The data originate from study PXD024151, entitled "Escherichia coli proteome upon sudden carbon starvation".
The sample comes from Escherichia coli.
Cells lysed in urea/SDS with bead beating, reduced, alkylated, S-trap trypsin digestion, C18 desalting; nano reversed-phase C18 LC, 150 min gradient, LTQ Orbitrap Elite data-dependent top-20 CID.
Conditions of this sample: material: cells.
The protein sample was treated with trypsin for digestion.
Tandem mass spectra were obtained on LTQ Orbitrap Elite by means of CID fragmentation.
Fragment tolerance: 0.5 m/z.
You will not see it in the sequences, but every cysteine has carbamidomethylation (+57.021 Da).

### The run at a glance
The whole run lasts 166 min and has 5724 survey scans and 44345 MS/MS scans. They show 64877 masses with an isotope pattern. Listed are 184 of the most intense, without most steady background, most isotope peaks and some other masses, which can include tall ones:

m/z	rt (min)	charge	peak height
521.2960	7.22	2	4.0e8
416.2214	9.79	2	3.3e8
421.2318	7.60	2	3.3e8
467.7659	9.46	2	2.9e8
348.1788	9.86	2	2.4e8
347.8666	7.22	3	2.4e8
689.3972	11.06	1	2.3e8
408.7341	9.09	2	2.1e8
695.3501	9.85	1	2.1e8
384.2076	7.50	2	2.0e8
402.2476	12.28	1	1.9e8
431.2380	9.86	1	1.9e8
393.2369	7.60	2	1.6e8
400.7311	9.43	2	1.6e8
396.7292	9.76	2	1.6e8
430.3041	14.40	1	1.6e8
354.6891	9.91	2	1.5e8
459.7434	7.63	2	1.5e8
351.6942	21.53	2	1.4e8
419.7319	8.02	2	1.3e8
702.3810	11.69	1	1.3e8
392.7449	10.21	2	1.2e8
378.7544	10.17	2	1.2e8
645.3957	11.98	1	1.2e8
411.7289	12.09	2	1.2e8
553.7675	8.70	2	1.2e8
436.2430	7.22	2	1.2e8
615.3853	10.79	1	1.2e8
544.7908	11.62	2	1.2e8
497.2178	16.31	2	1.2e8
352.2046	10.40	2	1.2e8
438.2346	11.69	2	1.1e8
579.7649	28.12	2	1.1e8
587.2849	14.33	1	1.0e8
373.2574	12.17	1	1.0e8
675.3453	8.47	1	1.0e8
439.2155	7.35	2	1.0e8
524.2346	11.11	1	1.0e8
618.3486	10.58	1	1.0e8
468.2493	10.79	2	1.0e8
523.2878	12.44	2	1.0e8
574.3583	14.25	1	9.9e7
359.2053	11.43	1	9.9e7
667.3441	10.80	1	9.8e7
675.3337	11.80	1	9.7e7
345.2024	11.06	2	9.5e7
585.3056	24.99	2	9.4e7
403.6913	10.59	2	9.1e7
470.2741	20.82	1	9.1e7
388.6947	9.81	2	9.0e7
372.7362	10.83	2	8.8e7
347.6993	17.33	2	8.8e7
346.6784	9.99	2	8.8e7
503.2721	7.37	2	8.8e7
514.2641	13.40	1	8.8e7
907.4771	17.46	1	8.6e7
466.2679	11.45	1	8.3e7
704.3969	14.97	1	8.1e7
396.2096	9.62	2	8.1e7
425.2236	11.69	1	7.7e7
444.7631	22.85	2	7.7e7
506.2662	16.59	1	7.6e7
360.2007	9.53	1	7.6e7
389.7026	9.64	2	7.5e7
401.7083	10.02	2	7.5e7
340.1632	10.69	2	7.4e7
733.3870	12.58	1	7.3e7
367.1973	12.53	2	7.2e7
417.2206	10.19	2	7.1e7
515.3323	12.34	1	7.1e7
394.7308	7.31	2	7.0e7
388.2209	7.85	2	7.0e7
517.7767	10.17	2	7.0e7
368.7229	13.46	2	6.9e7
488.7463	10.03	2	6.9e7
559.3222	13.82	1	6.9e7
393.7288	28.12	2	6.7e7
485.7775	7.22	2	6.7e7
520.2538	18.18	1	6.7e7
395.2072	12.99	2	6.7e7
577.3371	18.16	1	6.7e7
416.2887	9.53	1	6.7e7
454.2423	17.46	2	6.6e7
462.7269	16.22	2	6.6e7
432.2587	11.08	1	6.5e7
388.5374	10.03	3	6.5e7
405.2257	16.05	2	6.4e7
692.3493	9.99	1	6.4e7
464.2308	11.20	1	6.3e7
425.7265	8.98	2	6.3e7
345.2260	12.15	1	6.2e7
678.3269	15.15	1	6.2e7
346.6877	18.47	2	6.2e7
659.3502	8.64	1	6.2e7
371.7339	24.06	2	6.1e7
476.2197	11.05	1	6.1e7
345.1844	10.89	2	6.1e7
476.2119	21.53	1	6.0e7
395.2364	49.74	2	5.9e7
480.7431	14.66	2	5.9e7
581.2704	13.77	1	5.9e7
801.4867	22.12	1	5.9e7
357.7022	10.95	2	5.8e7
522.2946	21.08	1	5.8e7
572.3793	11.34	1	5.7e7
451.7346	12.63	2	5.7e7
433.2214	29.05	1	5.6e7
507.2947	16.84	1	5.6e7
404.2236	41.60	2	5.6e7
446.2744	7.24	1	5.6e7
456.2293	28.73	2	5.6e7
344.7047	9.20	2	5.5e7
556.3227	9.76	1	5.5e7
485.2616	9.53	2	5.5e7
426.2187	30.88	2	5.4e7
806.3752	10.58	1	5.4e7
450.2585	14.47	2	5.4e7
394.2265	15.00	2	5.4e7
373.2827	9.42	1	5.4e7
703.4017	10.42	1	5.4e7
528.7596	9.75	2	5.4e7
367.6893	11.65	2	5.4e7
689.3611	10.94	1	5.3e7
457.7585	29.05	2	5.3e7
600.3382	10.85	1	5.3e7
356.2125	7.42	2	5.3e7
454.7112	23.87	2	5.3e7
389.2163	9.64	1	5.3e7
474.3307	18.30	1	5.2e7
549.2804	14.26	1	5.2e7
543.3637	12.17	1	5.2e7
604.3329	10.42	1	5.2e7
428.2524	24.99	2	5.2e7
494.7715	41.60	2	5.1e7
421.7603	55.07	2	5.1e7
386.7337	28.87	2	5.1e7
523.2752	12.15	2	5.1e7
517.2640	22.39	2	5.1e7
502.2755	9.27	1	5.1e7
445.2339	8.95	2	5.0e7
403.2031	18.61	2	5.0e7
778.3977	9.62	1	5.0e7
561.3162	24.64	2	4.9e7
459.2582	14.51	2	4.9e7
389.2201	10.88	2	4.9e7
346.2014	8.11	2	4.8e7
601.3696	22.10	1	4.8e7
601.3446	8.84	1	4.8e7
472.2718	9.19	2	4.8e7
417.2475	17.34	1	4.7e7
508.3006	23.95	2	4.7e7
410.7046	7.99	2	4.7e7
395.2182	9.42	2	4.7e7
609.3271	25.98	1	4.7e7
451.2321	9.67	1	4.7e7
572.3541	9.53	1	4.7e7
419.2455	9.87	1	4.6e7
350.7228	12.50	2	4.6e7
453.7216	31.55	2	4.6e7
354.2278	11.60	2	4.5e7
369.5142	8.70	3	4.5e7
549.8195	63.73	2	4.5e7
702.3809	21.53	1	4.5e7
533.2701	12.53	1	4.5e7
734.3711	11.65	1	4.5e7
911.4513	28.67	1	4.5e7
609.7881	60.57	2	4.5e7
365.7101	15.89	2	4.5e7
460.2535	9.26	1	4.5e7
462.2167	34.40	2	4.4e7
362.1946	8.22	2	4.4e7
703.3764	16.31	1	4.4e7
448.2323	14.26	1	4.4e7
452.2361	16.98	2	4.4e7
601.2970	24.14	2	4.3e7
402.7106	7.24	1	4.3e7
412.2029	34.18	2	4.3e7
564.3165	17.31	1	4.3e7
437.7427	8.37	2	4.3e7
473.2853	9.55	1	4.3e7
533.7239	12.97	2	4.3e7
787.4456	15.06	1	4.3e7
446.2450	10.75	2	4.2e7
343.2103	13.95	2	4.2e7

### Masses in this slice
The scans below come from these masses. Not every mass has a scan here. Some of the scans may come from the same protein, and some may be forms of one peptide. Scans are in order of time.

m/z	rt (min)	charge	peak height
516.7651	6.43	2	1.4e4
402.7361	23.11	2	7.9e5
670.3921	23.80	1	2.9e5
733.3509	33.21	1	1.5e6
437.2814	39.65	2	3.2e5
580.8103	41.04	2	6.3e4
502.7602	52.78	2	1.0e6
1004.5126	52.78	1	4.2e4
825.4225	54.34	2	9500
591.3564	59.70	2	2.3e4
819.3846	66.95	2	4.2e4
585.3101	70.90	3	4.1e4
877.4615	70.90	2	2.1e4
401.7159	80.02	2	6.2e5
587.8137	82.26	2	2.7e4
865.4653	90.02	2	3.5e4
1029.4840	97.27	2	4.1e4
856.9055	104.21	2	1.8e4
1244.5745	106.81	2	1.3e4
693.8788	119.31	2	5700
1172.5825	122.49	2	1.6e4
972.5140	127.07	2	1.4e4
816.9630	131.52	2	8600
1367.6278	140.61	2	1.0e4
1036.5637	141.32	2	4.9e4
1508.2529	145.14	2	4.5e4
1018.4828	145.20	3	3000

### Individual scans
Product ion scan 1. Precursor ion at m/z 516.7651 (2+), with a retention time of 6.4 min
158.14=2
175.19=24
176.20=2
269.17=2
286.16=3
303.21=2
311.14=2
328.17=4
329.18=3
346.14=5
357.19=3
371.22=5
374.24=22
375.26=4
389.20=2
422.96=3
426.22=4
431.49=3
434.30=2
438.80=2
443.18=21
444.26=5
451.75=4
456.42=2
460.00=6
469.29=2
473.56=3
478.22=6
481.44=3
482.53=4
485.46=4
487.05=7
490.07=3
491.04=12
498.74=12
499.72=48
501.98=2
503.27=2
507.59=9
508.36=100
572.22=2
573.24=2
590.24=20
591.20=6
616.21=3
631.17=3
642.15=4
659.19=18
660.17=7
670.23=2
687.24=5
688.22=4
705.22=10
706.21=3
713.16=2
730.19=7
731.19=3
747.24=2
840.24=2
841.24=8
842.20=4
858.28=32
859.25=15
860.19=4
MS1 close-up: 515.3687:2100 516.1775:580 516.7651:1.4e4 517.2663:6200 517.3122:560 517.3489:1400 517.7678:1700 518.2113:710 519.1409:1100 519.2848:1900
Annotation: 175.19 = y1, 303.21 = y2, 374.24 = y3, 503.27 = y4, 590.24 = y5, 705.22 = y6, 328.17 = b3, 443.18 = b4, 659.19 = b6, 730.19 = b7, 858.28 = b8, 286.16 = y2-NH3, 357.19 = y3-NH3, 572.22 = y5-H2O, 687.24 = y6-H2O, 642.15 = b6-NH3, 713.16 = b7-NH3, 841.24 = b8-NH3, 631.17 = a6, 507.59 = prec-H2O++, 375.26 = y3 isotope, 444.26 = b4 isotope, 591.20 = y5 isotope, 660.17 = b6 isotope, 706.21 = y6 isotope, 731.19 = b7 isotope, 842.20 = b8-NH3 isotope, 859.25 = b8 isotope
Sequences that fit:
1. NGRDSEAKR (very high, 99%)

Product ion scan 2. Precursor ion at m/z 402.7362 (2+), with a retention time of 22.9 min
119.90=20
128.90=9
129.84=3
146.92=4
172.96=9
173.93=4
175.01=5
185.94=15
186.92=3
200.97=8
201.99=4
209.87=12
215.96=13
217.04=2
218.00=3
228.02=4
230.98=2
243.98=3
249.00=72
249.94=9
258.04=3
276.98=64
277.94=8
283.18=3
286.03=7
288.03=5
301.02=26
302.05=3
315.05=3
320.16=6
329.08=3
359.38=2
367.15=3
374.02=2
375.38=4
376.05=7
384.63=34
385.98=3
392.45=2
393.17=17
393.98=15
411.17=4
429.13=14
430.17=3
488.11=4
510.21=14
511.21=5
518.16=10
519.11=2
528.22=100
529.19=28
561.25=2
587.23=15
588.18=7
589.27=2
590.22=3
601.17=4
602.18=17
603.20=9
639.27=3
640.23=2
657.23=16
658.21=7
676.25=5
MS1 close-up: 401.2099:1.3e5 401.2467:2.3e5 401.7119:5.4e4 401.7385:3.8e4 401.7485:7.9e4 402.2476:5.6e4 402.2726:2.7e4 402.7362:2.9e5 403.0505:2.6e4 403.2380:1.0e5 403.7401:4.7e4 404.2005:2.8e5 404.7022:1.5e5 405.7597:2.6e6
Annotation: 146.92 = y1, 243.98 = y2, 301.02 = y3, 429.13 = y4, 528.22 = y5, 657.23 = y6, 276.98 = b2, 376.05 = b3, 561.25 = b5, 128.90 = y1-H2O, 411.17 = y4-H2O, 510.21 = y5-H2O, 639.27 = y6-H2O, 249.00 = a2, 430.17 = y4 isotope, 529.19 = y5 isotope
Sequences that fit:
1. FEVKGPK (very high, 99%)

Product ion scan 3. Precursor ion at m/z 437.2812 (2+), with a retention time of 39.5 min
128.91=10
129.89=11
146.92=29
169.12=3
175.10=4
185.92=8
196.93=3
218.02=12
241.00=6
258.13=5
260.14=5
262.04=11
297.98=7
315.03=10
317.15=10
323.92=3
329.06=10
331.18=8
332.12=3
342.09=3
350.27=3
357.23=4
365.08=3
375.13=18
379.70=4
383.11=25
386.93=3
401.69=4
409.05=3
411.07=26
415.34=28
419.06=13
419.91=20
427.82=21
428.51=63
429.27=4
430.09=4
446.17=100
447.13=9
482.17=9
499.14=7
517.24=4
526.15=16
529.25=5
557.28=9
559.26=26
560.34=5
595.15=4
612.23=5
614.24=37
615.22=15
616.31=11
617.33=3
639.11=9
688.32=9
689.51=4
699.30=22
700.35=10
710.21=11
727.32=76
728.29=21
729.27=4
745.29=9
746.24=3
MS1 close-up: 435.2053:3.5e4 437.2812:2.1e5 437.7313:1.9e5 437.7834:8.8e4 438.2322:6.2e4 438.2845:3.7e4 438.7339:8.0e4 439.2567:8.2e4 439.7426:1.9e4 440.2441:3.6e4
Annotation: 175.10 = y1, 262.04 = y2, 375.13 = y3, 446.17 = y4, 745.29 = y7, 329.06 = b3, 499.14 = b5, 612.23 = b6, 699.30 = b7, 614.24 = y6-H2O, 727.32 = y7-H2O, 411.07 = b4-NH3, 482.17 = b5-NH3, 428.51 = prec-H2O++, 447.13 = y4 isotope, 700.35 = b7 isotope, 746.24 = y7 isotope
Sequences that fit:
1. KLSVAISR (high, 95%)

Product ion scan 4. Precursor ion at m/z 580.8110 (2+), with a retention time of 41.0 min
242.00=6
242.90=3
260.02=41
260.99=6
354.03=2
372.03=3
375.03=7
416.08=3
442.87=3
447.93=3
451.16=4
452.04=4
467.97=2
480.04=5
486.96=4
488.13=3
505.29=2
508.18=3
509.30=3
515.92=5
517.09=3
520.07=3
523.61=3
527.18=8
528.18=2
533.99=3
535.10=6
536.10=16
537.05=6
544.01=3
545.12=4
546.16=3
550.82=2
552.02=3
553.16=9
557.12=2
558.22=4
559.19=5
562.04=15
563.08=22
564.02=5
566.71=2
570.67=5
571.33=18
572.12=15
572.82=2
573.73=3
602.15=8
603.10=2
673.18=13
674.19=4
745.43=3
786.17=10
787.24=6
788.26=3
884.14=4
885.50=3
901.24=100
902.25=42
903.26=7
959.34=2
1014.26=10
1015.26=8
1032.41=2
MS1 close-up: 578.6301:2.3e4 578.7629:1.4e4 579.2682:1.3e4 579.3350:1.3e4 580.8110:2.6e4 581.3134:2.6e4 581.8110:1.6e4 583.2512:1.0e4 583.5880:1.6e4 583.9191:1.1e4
Annotation: 375.03 = y3, 488.13 = y4, 559.19 = y5, 416.08 = b3, 602.15 = b5, 673.18 = b6, 786.17 = b7, 901.24 = b8, 1014.26 = b9, 242.00 = y2-H2O, 884.14 = b8-NH3, 260.02 = y2 or a2, 603.10 = b5 isotope, 674.19 = b6 isotope, 787.24 = b7 isotope, 902.25 = b8 isotope, 1015.26 = b9 isotope
Sequences that fit:
1. RMQGEAIDIK (very high, 99%)

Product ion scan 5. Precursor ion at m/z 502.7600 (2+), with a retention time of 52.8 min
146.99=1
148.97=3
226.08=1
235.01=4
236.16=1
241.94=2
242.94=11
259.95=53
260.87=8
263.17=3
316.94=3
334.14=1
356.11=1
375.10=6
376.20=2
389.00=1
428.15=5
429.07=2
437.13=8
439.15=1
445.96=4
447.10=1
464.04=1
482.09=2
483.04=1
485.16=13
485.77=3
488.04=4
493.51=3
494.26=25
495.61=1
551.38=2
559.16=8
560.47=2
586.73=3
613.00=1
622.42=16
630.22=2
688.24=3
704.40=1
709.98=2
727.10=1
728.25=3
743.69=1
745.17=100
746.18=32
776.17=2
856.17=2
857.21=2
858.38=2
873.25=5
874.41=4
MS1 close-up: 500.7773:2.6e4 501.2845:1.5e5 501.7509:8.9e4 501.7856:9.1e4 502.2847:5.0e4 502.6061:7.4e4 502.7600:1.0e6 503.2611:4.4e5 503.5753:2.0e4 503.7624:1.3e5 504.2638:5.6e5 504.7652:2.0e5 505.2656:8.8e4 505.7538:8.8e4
Against scan 4, the neutral mass is about 156.10 Da lighter. Shared peaks include scan 4's y3, y4 and y5. Moved by the same mass: scan 4's b5 to 445.96 (b4 here).
Annotation: 146.99 = y1, 375.10 = y3, 488.04 = y4, 559.16 = y5, 688.24 = y6, 873.25 = y8, 437.13 = y8++, 316.94 = b3, 445.96 = b4, 242.94 = b2-NH3, 259.95 = b2 or y2, 745.17 = y7 or b7, 493.51 = prec-H2O++, 376.20 = y3 isotope, 447.10 = b4 isotope, 874.41 = y8 isotope
Sequences that fit:
1. MQGEAIDIK (very high, 99%)

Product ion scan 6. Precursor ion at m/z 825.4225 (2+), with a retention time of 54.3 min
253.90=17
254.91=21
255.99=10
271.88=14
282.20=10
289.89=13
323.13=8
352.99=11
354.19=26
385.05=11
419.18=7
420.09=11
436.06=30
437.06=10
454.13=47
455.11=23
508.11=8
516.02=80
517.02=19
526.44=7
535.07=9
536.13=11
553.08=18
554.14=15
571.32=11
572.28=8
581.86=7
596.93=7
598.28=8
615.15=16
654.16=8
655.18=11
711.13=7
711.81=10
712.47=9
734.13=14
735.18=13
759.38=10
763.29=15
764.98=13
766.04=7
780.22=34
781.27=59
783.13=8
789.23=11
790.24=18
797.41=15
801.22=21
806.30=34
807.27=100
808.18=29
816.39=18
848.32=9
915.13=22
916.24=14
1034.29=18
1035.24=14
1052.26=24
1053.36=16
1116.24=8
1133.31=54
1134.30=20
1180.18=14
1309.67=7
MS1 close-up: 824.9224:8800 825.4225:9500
Annotation: 289.89 = y2, 419.18 = y3, 516.02 = y4, 615.15 = y5, 801.22 = y7, 915.13 = y8, 1052.26 = y9, 526.44 = y9++, 655.18 = y11++, 711.81 = y12++, 734.13 = b6, 848.32 = b7, 1034.29 = b9, 1133.31 = b10, 783.13 = y7-H2O, 1116.24 = b10-NH3, 517.02 = y4 isotope, 916.24 = y8 isotope, 1053.36 = y9 isotope, 1134.30 = b10 isotope
Sequences that fit:
1. ILLEQHNGEVPEDR selected as M+1 (very high, 99%)

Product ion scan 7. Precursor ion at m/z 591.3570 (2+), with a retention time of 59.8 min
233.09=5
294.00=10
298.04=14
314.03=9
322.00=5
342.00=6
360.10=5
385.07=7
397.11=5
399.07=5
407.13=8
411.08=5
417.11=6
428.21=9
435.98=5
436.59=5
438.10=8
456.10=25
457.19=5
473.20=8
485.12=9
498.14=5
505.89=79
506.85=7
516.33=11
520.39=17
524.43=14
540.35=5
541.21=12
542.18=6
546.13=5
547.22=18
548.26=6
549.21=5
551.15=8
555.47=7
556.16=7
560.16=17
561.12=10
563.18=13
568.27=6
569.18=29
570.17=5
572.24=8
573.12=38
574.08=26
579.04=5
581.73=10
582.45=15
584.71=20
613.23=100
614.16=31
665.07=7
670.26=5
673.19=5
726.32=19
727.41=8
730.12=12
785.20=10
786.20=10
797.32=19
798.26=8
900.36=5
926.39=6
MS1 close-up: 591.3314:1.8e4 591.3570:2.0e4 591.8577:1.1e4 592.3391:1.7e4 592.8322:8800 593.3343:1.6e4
Annotation: 360.10 = y3, 516.33 = y5, 613.23 = y6, 726.32 = y7, 797.32 = y8, 926.39 = y9, 520.39 = y10++, 385.07 = b4, 456.10 = b5, 569.18 = b6, 342.00 = y3-H2O, 498.14 = y5-H2O, 438.10 = b5-H2O, 551.15 = b6-H2O, 428.21 = a5, 541.21 = a6, 582.45 = prec-H2O++, 457.19 = b5 isotope, 570.17 = b6 isotope, 614.16 = y6 isotope, 727.41 = y7 isotope, 798.26 = y8 isotope
Sequences that fit:
1. AALEALPGVGRK (very high, 99%)

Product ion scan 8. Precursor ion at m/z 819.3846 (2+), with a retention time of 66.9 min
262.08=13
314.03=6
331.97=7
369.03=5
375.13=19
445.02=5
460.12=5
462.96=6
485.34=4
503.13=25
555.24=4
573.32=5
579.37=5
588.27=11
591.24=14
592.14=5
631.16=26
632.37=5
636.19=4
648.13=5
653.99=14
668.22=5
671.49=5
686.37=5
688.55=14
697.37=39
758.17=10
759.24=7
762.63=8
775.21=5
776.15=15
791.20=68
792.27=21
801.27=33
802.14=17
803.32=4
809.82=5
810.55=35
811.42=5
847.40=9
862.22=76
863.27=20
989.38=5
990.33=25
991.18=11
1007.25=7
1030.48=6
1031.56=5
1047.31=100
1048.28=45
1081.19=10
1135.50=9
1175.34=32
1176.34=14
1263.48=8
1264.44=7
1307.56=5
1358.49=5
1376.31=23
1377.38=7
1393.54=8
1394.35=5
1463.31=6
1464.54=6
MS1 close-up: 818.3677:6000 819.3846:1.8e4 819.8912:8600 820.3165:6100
Annotation: 262.08 = y2, 375.13 = y3, 503.13 = y4, 631.16 = y5, 791.20 = y6, 862.22 = y7, 990.33 = y8, 1047.31 = y9, 1175.34 = y10, 588.27 = y10++, 653.99 = y11++, 1393.54 = y12, 697.37 = y12++, 762.63 = y13++, 331.97 = b3, 462.96 = b4, 591.24 = b5, 648.13 = b6, 776.15 = b7, 847.40 = b8, 1007.25 = b9, 1263.48 = b11, 1376.31 = b12, 314.03 = b3-H2O, 445.02 = b4-H2O, 758.17 = b7-H2O, 1358.49 = b12-H2O, 810.55 = prec-H2O++, 592.14 = b5 isotope, 792.27 = y6 isotope, 863.27 = y7 isotope, 991.18 = y8 isotope, 1048.28 = y9 isotope, 1176.34 = y10 isotope, 1264.44 = b11 isotope, 1377.38 = b12 isotope, 1394.35 = y12 isotope
Sequences that fit:
1. LMSMQGQACQQLSR (very high, 99%)

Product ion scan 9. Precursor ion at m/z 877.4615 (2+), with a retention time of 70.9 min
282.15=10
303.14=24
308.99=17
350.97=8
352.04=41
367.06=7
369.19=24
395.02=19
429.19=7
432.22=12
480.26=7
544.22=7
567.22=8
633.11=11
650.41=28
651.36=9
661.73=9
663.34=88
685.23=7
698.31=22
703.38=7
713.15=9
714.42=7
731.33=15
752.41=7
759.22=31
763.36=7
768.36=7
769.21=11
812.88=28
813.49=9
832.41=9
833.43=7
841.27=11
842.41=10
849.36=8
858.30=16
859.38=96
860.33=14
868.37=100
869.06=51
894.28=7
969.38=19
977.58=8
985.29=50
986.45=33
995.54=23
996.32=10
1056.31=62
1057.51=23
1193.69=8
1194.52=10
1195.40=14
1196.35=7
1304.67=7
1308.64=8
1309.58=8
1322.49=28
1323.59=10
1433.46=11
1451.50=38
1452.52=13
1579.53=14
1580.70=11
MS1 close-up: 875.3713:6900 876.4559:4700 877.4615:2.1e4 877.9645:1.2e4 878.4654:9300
Annotation: 303.14 = y2, 432.22 = y3, 759.22 = y6, 985.29 = y8, 1056.31 = y9, 663.34 = y11++, 763.36 = y13++, 812.88 = y14++, 429.19 = b4, 698.31 = b6, 769.21 = b7, 995.54 = b9, 1193.69 = b11, 1322.49 = b12, 661.73 = b12++, 1451.50 = b13, 1579.53 = b14, 544.22 = y4-NH3, 1194.52 = y10-H2O, 1195.40 = y10-NH3, 1308.64 = y11-NH3, 282.15 = b3-H2O, 752.41 = b7-NH3, 849.36 = b8-NH3, 1304.67 = b12-H2O, 1433.46 = b13-H2O, 868.37 = prec-H2O++, 986.45 = y8 isotope, 1196.35 = y10-NH3 isotope, 1323.59 = b12 isotope, 1452.52 = b13 isotope, 1580.70 = b14 isotope
Sequences that fit:
1. EVAEIRAPEVVEEQR (very high, 99%)

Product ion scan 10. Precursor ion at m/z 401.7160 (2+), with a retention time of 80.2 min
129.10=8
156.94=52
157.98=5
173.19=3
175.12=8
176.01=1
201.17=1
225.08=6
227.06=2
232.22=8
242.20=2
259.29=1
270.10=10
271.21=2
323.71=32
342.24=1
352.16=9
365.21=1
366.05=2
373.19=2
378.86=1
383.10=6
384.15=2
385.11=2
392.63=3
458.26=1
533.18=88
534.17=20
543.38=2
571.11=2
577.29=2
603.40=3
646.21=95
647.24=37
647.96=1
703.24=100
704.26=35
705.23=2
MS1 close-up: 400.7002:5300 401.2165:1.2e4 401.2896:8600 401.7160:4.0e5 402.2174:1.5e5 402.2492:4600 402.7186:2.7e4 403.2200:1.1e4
Annotation: 175.12 = y1, 232.22 = y2, 543.38 = a5, 392.63 = prec-H2O++
Sequences that fit:
1. QPFTPGR (high, 90%)

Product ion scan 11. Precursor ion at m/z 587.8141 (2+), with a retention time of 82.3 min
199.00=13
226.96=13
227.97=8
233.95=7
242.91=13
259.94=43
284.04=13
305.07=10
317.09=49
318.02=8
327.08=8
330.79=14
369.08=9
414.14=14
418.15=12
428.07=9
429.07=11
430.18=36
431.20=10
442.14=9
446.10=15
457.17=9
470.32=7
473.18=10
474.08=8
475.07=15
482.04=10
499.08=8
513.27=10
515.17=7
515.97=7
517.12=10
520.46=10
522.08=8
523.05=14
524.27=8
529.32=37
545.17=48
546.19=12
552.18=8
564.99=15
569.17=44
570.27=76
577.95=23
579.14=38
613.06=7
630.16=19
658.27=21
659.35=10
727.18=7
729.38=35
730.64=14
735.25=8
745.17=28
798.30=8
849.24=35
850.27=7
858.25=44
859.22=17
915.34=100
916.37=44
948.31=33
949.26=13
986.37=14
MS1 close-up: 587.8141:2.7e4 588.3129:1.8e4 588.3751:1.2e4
Relative to scan 5, the neutral mass is about 170.11 Da heavier. Recurring here: that scan's b4. Moved by the same mass: scan 5's y1 to 317.09 (y3 here), y3 to 545.17 (y5 here), y4 to 658.27 (y6 here), y5 to 729.38 (y7 here).
Annotation: 317.09 = y3, 430.18 = y4, 545.17 = y5, 658.27 = y6, 729.38 = y7, 915.34 = y9, 259.94 = b2, 446.10 = b4, 517.12 = b5, 630.16 = b6, 745.17 = b7, 986.37 = b9, 529.32 = b10++, 242.91 = b2-NH3, 428.07 = b4-H2O, 429.07 = b4-NH3, 499.08 = b5-H2O, 613.06 = b6-NH3, 727.18 = b7-H2O, 418.15 = a4, 858.25 = b8 or y8, 579.14 = prec-H2O++, 431.20 = y4 isotope, 546.19 = y5 isotope, 659.35 = y6 isotope, 916.37 = y9 isotope
Sequences that fit:
1. MQGEAIDIKAV (very high, 99%)

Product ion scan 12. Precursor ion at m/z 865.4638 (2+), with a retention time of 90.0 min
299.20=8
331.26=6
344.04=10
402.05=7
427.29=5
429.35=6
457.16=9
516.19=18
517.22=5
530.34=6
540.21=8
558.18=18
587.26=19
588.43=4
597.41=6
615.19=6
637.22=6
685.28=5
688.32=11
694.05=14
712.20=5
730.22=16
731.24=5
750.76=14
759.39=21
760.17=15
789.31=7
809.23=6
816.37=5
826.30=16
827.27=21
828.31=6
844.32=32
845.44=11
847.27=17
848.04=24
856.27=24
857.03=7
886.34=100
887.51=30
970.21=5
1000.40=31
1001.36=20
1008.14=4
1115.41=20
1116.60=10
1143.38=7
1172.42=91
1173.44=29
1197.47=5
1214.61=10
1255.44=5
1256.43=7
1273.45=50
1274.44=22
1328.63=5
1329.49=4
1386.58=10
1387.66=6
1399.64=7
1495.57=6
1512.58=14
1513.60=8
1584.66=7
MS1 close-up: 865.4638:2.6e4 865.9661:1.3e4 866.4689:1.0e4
Annotation: 331.26 = y3, 402.05 = y4, 516.19 = y5, 688.32 = y7, 789.31 = y8, 886.34 = y9, 1000.40 = y10, 1115.41 = y11, 1172.42 = y12, 1273.45 = y13, 637.22 = y13++, 1386.58 = y14, 694.05 = y14++, 759.39 = y15++, 344.04 = b3, 457.16 = b4, 558.18 = b5, 615.19 = b6, 730.22 = b7, 844.32 = b8, 1143.38 = b11, 1214.61 = b12, 1328.63 = b13, 1399.64 = b14, 1512.58 = b15, 1255.44 = y13-H2O, 1256.43 = y13-NH3, 540.21 = b5-H2O, 712.20 = b7-H2O, 826.30 = b8-H2O, 827.27 = b8-NH3, 1197.47 = b12-NH3, 1495.57 = b15-NH3, 816.37 = a8, 587.26 = y6 or a6, 856.27 = prec-H2O++, 517.22 = y5 isotope, 731.24 = b7 isotope, 828.31 = b8-NH3 isotope, 845.44 = b8 isotope, 887.51 = y9 isotope, 1001.36 = y10 isotope, 1116.60 = y11 isotope, 1173.44 = y12 isotope, 1274.44 = y13 isotope, 1329.49 = b13 isotope, 1387.66 = y14 isotope, 1513.60 = b15 isotope
Sequences that fit:
1. LVMLTGDNPTTANAIAK (very high, 99%)

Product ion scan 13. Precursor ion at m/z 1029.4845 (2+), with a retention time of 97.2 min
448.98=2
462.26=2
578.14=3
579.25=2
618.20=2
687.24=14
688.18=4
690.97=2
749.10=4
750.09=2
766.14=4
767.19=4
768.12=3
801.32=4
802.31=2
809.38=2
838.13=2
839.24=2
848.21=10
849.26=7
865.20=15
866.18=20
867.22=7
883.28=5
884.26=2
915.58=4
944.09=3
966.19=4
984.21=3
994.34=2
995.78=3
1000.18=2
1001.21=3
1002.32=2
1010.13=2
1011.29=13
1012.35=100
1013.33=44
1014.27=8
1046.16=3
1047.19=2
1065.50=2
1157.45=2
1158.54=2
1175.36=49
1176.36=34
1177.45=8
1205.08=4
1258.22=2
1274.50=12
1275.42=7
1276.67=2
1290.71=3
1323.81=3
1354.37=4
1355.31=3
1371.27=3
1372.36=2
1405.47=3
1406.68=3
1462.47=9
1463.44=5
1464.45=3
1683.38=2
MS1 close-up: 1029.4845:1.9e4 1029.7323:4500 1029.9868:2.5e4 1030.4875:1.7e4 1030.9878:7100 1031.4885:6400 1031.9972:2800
Annotation: 462.26 = y4, 687.24 = y6, 801.32 = y7, 1012.35 = y9, 1175.36 = y10, 1274.50 = y11, 1405.47 = y12, 1462.47 = y13, 883.28 = b9, 1046.16 = b10, 994.34 = y9-H2O, 1157.45 = y10-H2O, 578.14 = b6-H2O, 766.14 = b8-H2O, 865.20 = b9-H2O, 866.18 = b9-NH3, 1354.37 = b13-NH3, 688.18 = y6 isotope, 802.31 = y7 isotope, 867.22 = b9-NH3 isotope, 884.26 = b9 isotope, 1013.33 = y9 isotope, 1047.19 = b10 isotope, 1176.36 = y10 isotope, 1275.42 = y11 isotope, 1355.31 = b13-NH3 isotope, 1463.44 = y13 isotope
Sequences that fit:
1. GNGFGYGMVYPNNPQSVTR (very high, 99%)

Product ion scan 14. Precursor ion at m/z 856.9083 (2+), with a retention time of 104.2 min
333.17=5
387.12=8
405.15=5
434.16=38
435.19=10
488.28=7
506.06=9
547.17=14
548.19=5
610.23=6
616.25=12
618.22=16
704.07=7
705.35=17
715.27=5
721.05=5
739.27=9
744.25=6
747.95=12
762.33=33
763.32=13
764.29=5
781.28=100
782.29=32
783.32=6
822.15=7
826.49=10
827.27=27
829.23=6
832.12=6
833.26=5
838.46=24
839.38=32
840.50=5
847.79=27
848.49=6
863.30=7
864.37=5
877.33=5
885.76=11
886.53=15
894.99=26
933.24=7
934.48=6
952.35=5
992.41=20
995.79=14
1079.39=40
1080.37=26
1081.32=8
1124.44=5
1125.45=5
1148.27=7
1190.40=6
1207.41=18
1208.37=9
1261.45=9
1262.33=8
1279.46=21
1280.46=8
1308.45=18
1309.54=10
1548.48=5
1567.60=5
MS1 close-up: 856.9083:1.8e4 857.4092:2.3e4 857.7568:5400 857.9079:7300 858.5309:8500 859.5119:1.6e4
Annotation: 333.17 = y2, 434.16 = y3, 547.17 = y4, 618.22 = y5, 705.35 = y6, 762.33 = y7, 863.30 = y8, 992.41 = y9, 1079.39 = y10, 1207.41 = y11, 1308.45 = y12, 747.95 = y13++, 405.15 = b3, 506.06 = b4, 721.05 = b6, 1279.46 = b12, 744.25 = y7-H2O, 1190.40 = y11-NH3, 387.12 = b3-H2O, 616.25 = b5-H2O, 704.07 = b6-NH3, 832.12 = b7-H2O, 933.24 = b8-H2O, 1148.27 = b11-H2O, 1261.45 = b12-H2O, 1548.48 = b14-H2O, 822.15 = a7, 847.79 = prec-H2O++, 435.19 = y3 isotope, 548.19 = y4 isotope, 763.32 = y7 isotope, 1080.37 = y10 isotope, 1208.37 = y11 isotope, 1262.33 = b12-H2O isotope, 1280.46 = b12 isotope, 1309.54 = y12 isotope
Sequences that fit:
1. MSWTQSETGSAITWK (very high, 99%)

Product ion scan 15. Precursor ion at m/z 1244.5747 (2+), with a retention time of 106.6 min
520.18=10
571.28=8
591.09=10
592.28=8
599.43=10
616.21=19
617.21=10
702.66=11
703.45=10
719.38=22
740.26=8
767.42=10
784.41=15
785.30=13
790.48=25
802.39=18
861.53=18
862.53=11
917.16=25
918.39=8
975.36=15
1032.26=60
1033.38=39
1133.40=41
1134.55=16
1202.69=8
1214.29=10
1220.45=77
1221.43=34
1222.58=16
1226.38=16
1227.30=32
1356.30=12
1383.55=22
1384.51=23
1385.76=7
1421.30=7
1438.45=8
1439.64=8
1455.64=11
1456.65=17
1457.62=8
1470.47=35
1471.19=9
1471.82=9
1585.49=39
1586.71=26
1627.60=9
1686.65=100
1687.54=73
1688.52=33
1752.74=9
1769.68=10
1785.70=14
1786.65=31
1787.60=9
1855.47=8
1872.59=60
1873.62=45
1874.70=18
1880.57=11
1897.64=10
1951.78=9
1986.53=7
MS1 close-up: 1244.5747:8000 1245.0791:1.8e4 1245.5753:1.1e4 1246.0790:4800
Annotation: 520.18 = y4, 591.09 = y5, 719.38 = y6, 790.48 = y7, 861.53 = y8, 975.36 = y9, 1032.26 = y10, 1133.40 = y11, 1220.45 = y12, 1383.55 = y13, 1470.47 = y14, 1585.49 = y15, 1686.65 = y16, 1785.70 = y17, 1872.59 = y18, 616.21 = b5, 802.39 = b7, 1456.65 = b13, 1627.60 = b15, 1769.68 = b17, 1897.64 = b18, 1202.69 = y12-H2O, 1438.45 = b13-H2O, 1439.64 = b13-NH3, 1752.74 = b17-NH3, 1880.57 = b18-NH3, 1951.78 = b19-NH3, 784.41 = b7-H2O or y15-H2O++, 862.53 = y8 isotope, 1033.38 = y10 isotope, 1134.55 = y11 isotope, 1221.43 = y12 isotope, 1384.51 = y13 isotope, 1457.62 = b13 isotope, 1687.54 = y16 isotope, 1873.62 = y18 isotope
Sequences that fit:
1. MQENISVTDSYSTGNAAQAMLEK (very high, 99%)

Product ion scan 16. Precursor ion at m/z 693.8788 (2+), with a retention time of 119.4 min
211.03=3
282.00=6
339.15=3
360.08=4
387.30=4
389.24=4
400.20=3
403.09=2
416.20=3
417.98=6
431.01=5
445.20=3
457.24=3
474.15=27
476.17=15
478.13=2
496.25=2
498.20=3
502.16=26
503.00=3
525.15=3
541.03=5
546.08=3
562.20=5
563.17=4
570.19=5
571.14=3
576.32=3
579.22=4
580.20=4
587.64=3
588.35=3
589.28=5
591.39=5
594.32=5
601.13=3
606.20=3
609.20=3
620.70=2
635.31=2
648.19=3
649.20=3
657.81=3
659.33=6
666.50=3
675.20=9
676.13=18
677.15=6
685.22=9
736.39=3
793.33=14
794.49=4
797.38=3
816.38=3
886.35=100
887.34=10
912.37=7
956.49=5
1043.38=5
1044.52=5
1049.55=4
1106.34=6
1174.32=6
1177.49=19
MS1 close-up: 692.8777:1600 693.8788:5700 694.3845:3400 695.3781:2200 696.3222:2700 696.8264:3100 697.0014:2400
Annotation: 387.30 = y3, 589.28 = y5, 736.39 = y6, 793.33 = y7, 956.49 = y8, 1043.38 = y9, 431.01 = b4, 594.32 = b5, 576.32 = b5-H2O, 403.09 = a4, 794.49 = y7 isotope
Sequences that fit:
1. VLMSYGFTTIVR (high, 90%)

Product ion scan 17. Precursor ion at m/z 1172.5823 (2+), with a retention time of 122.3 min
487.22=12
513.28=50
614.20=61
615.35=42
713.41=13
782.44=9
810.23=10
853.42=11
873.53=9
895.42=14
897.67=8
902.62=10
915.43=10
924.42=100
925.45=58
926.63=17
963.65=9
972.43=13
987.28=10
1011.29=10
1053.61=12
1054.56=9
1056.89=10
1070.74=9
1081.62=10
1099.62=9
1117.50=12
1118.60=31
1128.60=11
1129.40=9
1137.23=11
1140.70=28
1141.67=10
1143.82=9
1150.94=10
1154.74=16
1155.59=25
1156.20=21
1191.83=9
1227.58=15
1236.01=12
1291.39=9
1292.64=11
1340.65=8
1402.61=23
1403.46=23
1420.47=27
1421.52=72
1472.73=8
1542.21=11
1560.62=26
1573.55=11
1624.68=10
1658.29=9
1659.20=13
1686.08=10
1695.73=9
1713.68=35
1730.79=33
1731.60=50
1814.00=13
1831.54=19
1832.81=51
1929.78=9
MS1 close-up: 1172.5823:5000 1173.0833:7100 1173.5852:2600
Annotation: 513.28 = y4, 614.20 = y5, 713.41 = y6, 924.42 = y8, 1053.61 = y9, 1140.70 = y10, 1227.58 = y11, 1472.73 = y13, 1117.50 = b11, 1291.39 = b13, 1420.47 = b14, 1730.79 = b17, 1340.65 = y12-H2O, 1402.61 = b14-H2O, 1713.68 = b17-NH3, 925.45 = y8 isotope, 1054.56 = y9 isotope, 1141.67 = y10 isotope, 1403.46 = b14-H2O isotope
Sequences that fit:
1. DAELASVVSNMSSEPNVTPQIR (high, 90%)

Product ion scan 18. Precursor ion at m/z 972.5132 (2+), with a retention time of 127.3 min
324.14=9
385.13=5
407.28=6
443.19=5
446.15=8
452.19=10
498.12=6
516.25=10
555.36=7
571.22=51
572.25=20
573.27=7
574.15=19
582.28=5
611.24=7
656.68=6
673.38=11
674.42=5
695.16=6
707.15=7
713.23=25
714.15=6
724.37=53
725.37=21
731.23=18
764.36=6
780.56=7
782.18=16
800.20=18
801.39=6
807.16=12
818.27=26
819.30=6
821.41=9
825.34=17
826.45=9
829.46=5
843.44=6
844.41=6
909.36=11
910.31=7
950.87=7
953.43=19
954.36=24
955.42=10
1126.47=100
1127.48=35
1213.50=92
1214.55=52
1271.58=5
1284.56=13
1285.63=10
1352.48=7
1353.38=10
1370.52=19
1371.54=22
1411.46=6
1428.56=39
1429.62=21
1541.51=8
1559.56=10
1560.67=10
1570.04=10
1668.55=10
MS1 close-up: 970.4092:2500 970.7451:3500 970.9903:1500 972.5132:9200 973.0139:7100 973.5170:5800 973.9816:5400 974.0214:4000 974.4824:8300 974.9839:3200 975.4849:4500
Annotation: 446.15 = y4, 574.15 = y5, 673.38 = y6, 1126.47 = y10, 1213.50 = y11, 1284.56 = y12, 1371.54 = y13, 1428.56 = y14, 1559.56 = y15, 780.56 = y15++, 385.13 = b4, 516.25 = b5, 731.23 = b8, 818.27 = b9, 1271.58 = b13, 1370.52 = b14, 498.12 = b5-H2O, 713.23 = b8-H2O, 800.20 = b9-H2O, 1352.48 = b14-H2O, 674.42 = y6 isotope, 714.15 = b8-H2O isotope, 801.39 = b9-H2O isotope, 819.30 = b9 isotope, 1127.48 = y10 isotope, 1214.55 = y11 isotope, 1285.63 = y12 isotope, 1429.62 = y14 isotope, 1560.67 = y15 isotope
Sequences that fit:
1. TALVMGSASPQDLVQAVEK (very high, 99%)

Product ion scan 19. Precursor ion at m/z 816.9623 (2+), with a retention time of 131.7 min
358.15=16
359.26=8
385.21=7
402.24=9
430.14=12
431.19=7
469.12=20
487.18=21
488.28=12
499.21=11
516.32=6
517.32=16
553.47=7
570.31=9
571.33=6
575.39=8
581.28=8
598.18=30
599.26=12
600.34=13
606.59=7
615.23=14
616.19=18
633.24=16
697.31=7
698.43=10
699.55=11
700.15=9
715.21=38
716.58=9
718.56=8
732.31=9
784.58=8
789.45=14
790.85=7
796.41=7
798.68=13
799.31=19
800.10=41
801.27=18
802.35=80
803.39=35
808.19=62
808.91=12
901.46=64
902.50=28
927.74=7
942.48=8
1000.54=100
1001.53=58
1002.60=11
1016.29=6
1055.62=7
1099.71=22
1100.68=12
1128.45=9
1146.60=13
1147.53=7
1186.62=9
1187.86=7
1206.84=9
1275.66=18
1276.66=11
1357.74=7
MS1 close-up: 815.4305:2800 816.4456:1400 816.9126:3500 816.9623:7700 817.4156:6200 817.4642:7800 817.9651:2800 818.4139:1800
Annotation: 802.35 = y8, 901.46 = y9, 1000.54 = y10, 1099.71 = y11, 1186.62 = y12, 1357.74 = y14, 633.24 = b6, 732.31 = b7, 430.14 = b4-NH3, 615.23 = b6-H2O, 616.19 = b6-NH3, 715.21 = b7-NH3, 1146.60 = a11, 808.19 = prec-H2O++, 803.39 = y8 isotope, 902.50 = y9 isotope, 1001.53 = y10 isotope, 1100.68 = y11 isotope
Sequences that fit:
1. QFGNSVVVPVFAAVAK (high, 90%)

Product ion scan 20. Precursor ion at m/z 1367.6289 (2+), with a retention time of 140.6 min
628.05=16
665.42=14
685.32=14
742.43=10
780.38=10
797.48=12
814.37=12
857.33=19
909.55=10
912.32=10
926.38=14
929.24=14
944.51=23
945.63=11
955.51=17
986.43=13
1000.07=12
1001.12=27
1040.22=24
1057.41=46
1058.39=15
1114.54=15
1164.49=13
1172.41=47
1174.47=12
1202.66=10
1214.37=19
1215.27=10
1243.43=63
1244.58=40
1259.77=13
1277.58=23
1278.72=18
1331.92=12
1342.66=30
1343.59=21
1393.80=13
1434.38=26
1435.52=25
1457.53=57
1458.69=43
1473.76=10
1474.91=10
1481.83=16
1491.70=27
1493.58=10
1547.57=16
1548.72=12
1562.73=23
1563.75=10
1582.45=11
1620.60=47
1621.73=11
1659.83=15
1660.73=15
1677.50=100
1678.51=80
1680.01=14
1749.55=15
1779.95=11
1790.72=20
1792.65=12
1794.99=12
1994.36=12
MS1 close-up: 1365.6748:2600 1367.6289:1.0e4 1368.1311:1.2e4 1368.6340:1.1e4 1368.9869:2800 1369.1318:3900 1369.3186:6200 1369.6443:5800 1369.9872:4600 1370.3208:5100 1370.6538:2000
Annotation: 857.33 = y8, 986.43 = y9, 1057.41 = y10, 1172.41 = y11, 1243.43 = y12, 1342.66 = y13, 1457.53 = y14, 1620.60 = y15, 1677.50 = y16, 1790.72 = y17, 944.51 = b8, 1114.54 = b10, 1277.58 = b11, 1491.70 = b13, 1562.73 = b14, 926.38 = b8-H2O, 1473.76 = b13-H2O, 1659.83 = b15-H2O, 945.63 = b8 isotope, 1058.39 = y10 isotope, 1244.58 = y12 isotope, 1278.72 = b11 isotope, 1343.59 = y13 isotope, 1458.69 = y14 isotope, 1474.91 = b13-H2O isotope, 1563.75 = b14 isotope, 1621.73 = y15 isotope, 1678.51 = y16 isotope
Sequences that fit:
1. IIMQTLDELGYDVADAEDNGPDDPK (very high, 99%)

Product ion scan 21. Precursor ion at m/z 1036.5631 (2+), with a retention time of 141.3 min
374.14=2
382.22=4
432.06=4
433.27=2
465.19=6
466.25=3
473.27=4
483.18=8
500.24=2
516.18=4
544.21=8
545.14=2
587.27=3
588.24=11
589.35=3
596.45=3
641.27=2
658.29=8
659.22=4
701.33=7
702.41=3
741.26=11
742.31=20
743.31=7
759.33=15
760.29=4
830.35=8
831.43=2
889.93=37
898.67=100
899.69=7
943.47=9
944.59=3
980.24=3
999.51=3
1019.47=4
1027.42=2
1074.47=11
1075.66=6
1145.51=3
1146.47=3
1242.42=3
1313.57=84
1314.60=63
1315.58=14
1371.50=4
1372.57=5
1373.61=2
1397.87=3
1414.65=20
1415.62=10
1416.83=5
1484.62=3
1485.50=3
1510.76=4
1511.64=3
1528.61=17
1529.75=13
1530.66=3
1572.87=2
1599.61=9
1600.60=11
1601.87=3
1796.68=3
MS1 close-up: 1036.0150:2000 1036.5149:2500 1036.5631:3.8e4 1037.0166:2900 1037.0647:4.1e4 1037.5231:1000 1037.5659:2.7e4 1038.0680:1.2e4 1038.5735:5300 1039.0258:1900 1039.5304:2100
Annotation: 432.06 = y4, 588.24 = y6, 701.33 = y7, 830.35 = y8, 943.47 = y9, 1074.47 = y10, 1145.51 = y11, 1313.57 = y13, 1414.65 = y14, 1528.61 = y15, 1599.61 = y16, 898.67 = y18++, 374.14 = b3, 473.27 = b4, 544.21 = b5, 658.29 = b6, 759.33 = b7, 1242.42 = b12, 1371.50 = b13, 1484.62 = b14, 1510.76 = y15-H2O, 889.93 = y18-H2O++, 641.27 = b6-NH3, 741.26 = b7-H2O, 742.31 = b7-NH3, 516.18 = a5, 1027.42 = prec-H2O++, 545.14 = b5 isotope, 589.35 = y6 isotope, 659.22 = b6 isotope, 702.41 = y7 isotope, 743.31 = b7-NH3 isotope, 760.29 = b7 isotope, 831.43 = y8 isotope, 944.59 = y9 isotope, 1075.66 = y10 isotope, 1314.60 = y13 isotope, 1415.62 = y14 isotope, 1485.50 = b14 isotope, 1529.75 = y15 isotope
Sequences that fit:
1. LYPVANTPAAMLELGVEGVK (very high, 99%)

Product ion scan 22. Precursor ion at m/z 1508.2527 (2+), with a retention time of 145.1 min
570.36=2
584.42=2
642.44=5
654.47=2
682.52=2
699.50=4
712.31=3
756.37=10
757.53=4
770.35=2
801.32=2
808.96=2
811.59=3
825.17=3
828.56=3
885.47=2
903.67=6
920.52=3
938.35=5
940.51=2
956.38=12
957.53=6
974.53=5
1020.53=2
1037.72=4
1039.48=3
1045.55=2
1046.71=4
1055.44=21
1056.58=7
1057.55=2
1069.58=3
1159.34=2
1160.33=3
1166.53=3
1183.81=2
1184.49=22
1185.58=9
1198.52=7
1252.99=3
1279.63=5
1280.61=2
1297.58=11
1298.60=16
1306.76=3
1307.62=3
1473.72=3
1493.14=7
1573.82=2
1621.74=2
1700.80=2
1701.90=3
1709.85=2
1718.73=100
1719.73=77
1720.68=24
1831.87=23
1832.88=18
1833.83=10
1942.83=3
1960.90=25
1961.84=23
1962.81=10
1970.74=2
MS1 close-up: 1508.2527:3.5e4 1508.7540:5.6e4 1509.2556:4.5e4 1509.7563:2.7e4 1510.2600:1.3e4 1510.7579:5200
Annotation: 642.44 = y6, 756.37 = y7, 974.53 = y9, 1045.55 = y10, 1306.76 = y12, 1621.74 = y15, 811.59 = y15++, 1718.73 = y16, 1831.87 = y17, 1960.90 = y18, 570.36 = b5, 956.38 = b9, 1055.44 = b10, 1184.49 = b11, 1297.58 = b12, 1709.85 = b16, 1970.74 = b18, 1700.80 = y16-H2O, 938.35 = b9-H2O, 1166.53 = b11-H2O, 1279.63 = b12-H2O, 757.53 = y7 isotope, 1056.58 = b10 isotope, 1185.58 = b11 isotope, 1280.61 = b12-H2O isotope, 1307.62 = y12 isotope, 1719.73 = y16 isotope, 1832.88 = y17 isotope, 1961.84 = y18 isotope
Sequences that fit:
1. DDLLLEEGAVELPEGEFNAAFNPEAVVK (very high, 99%)

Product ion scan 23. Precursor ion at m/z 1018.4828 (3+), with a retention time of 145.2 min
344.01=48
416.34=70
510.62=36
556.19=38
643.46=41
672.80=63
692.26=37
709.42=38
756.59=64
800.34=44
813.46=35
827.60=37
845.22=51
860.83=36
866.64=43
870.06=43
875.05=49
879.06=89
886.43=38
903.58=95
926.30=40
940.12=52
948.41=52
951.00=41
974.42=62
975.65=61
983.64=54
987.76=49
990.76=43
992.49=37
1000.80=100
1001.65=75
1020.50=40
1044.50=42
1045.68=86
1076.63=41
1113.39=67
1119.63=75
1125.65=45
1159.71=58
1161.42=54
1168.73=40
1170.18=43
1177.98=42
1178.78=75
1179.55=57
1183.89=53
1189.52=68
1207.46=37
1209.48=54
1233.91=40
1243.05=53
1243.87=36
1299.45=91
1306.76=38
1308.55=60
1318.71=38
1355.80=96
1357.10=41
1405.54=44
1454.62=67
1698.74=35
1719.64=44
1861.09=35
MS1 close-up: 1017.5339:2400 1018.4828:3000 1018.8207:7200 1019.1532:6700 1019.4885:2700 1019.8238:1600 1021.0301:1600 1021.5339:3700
Annotation: 416.34 = y4, 756.59 = y7, 903.58 = y8, 1045.68 = y10, 1159.71 = y11, 1306.76 = y12, 879.06 = y16++, 1177.98 = y22++, 1243.05 = y23++, 1299.45 = y24++, 1355.80 = y25++, 948.41 = b17++, 1454.62 = b27++
Sequences that fit:
1. DDLLLEEGAVELPEGEFNAAFNPEAVVK and a calcium ion in place of two protons (+37.947 Da), position not fixed by the fragments (low, 40%)
2. anything else (low, 60%)

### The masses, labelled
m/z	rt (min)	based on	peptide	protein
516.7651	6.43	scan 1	NGRDSEAKR	rpmA
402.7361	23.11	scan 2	FEVKGPK	rpmA
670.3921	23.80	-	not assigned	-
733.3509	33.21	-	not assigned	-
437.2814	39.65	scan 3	KLSVAISR	Exonuclease (A0A7U8MRF8)
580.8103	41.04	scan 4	RMQGEAIDIK	rlmN
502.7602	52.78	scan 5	MQGEAIDIK	rlmN
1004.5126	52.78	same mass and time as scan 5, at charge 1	MQGEAIDIK	rlmN
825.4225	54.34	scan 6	ILLEQHNGEVPEDR selected as M+1	nth
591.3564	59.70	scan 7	AALEALPGVGRK	nth
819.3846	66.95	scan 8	LMSMQGQACQQLSR	yccS
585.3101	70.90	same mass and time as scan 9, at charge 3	EVAEIRAPEVVEEQR	rlmN
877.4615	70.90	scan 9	EVAEIRAPEVVEEQR	rlmN
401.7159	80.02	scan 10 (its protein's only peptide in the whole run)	QPFTPGR	yjbG (rests on one peptide)
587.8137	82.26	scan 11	MQGEAIDIKAV	rlmN
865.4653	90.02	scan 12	LVMLTGDNPTTANAIAK	copA
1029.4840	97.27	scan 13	GNGFGYGMVYPNNPQSVTR	dcm
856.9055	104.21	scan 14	MSWTQSETGSAITWK	sufB
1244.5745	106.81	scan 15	MQENISVTDSYSTGNAAQAMLEK	dcm
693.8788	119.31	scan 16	VLMSYGFTTIVR	rlmN
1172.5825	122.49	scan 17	DAELASVVSNMSSEPNVTPQIR	yccS
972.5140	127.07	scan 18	TALVMGSASPQDLVQAVEK	copA
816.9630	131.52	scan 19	QFGNSVVVPVFAAVAK	dcm
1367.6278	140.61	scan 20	IIMQTLDELGYDVADAEDNGPDDPK	dcm
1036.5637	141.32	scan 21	LYPVANTPAAMLELGVEGVK	nth
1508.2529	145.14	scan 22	DDLLLEEGAVELPEGEFNAAFNPEAVVK	sseA
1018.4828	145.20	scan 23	DDLLLEEGAVELPEGEFNAAFNPEAVVK plus a calcium ion in place of two protons (+37.947 Da), site not determined (only a guess)	sseA, if the peptide is right

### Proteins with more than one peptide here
- Scans 1 and 2: 2 peptides of Large ribosomal subunit protein bL27 (rpmA, P0A7M0). These scans cover residues 12-20 and 69-75 of its 85 residues.
- Scans 4, 5, 9, 11 and 16: 5 peptides of Dual-specificity RNA methyltransferase RlmN (rlmN, P36979). These scans cover residues 73-87, 333-344 and 373-384 of its 384 residues.
- Scans 6, 7 and 21: 3 peptides of Endonuclease III (nth, P0AB83). These scans cover residues 54-73 and 95-120 of its 211 residues.
- Scans 8 and 17: 2 peptides of Inner membrane protein YccS (yccS, P75870). These scans cover residues 277-290 and 582-603 of its 717 residues.
- Scans 12 and 18: 2 peptides of Copper-exporting P-type ATPase (copA, Q59385). These scans cover residues 138-156 and 669-685 of its 834 residues.
- Scans 13, 15, 19 and 20: 4 peptides of DNA-cytosine methyltransferase (dcm, P0AEE0). These scans cover residues 1-23, 240-264, 343-361 and 433-448 of its 472 residues.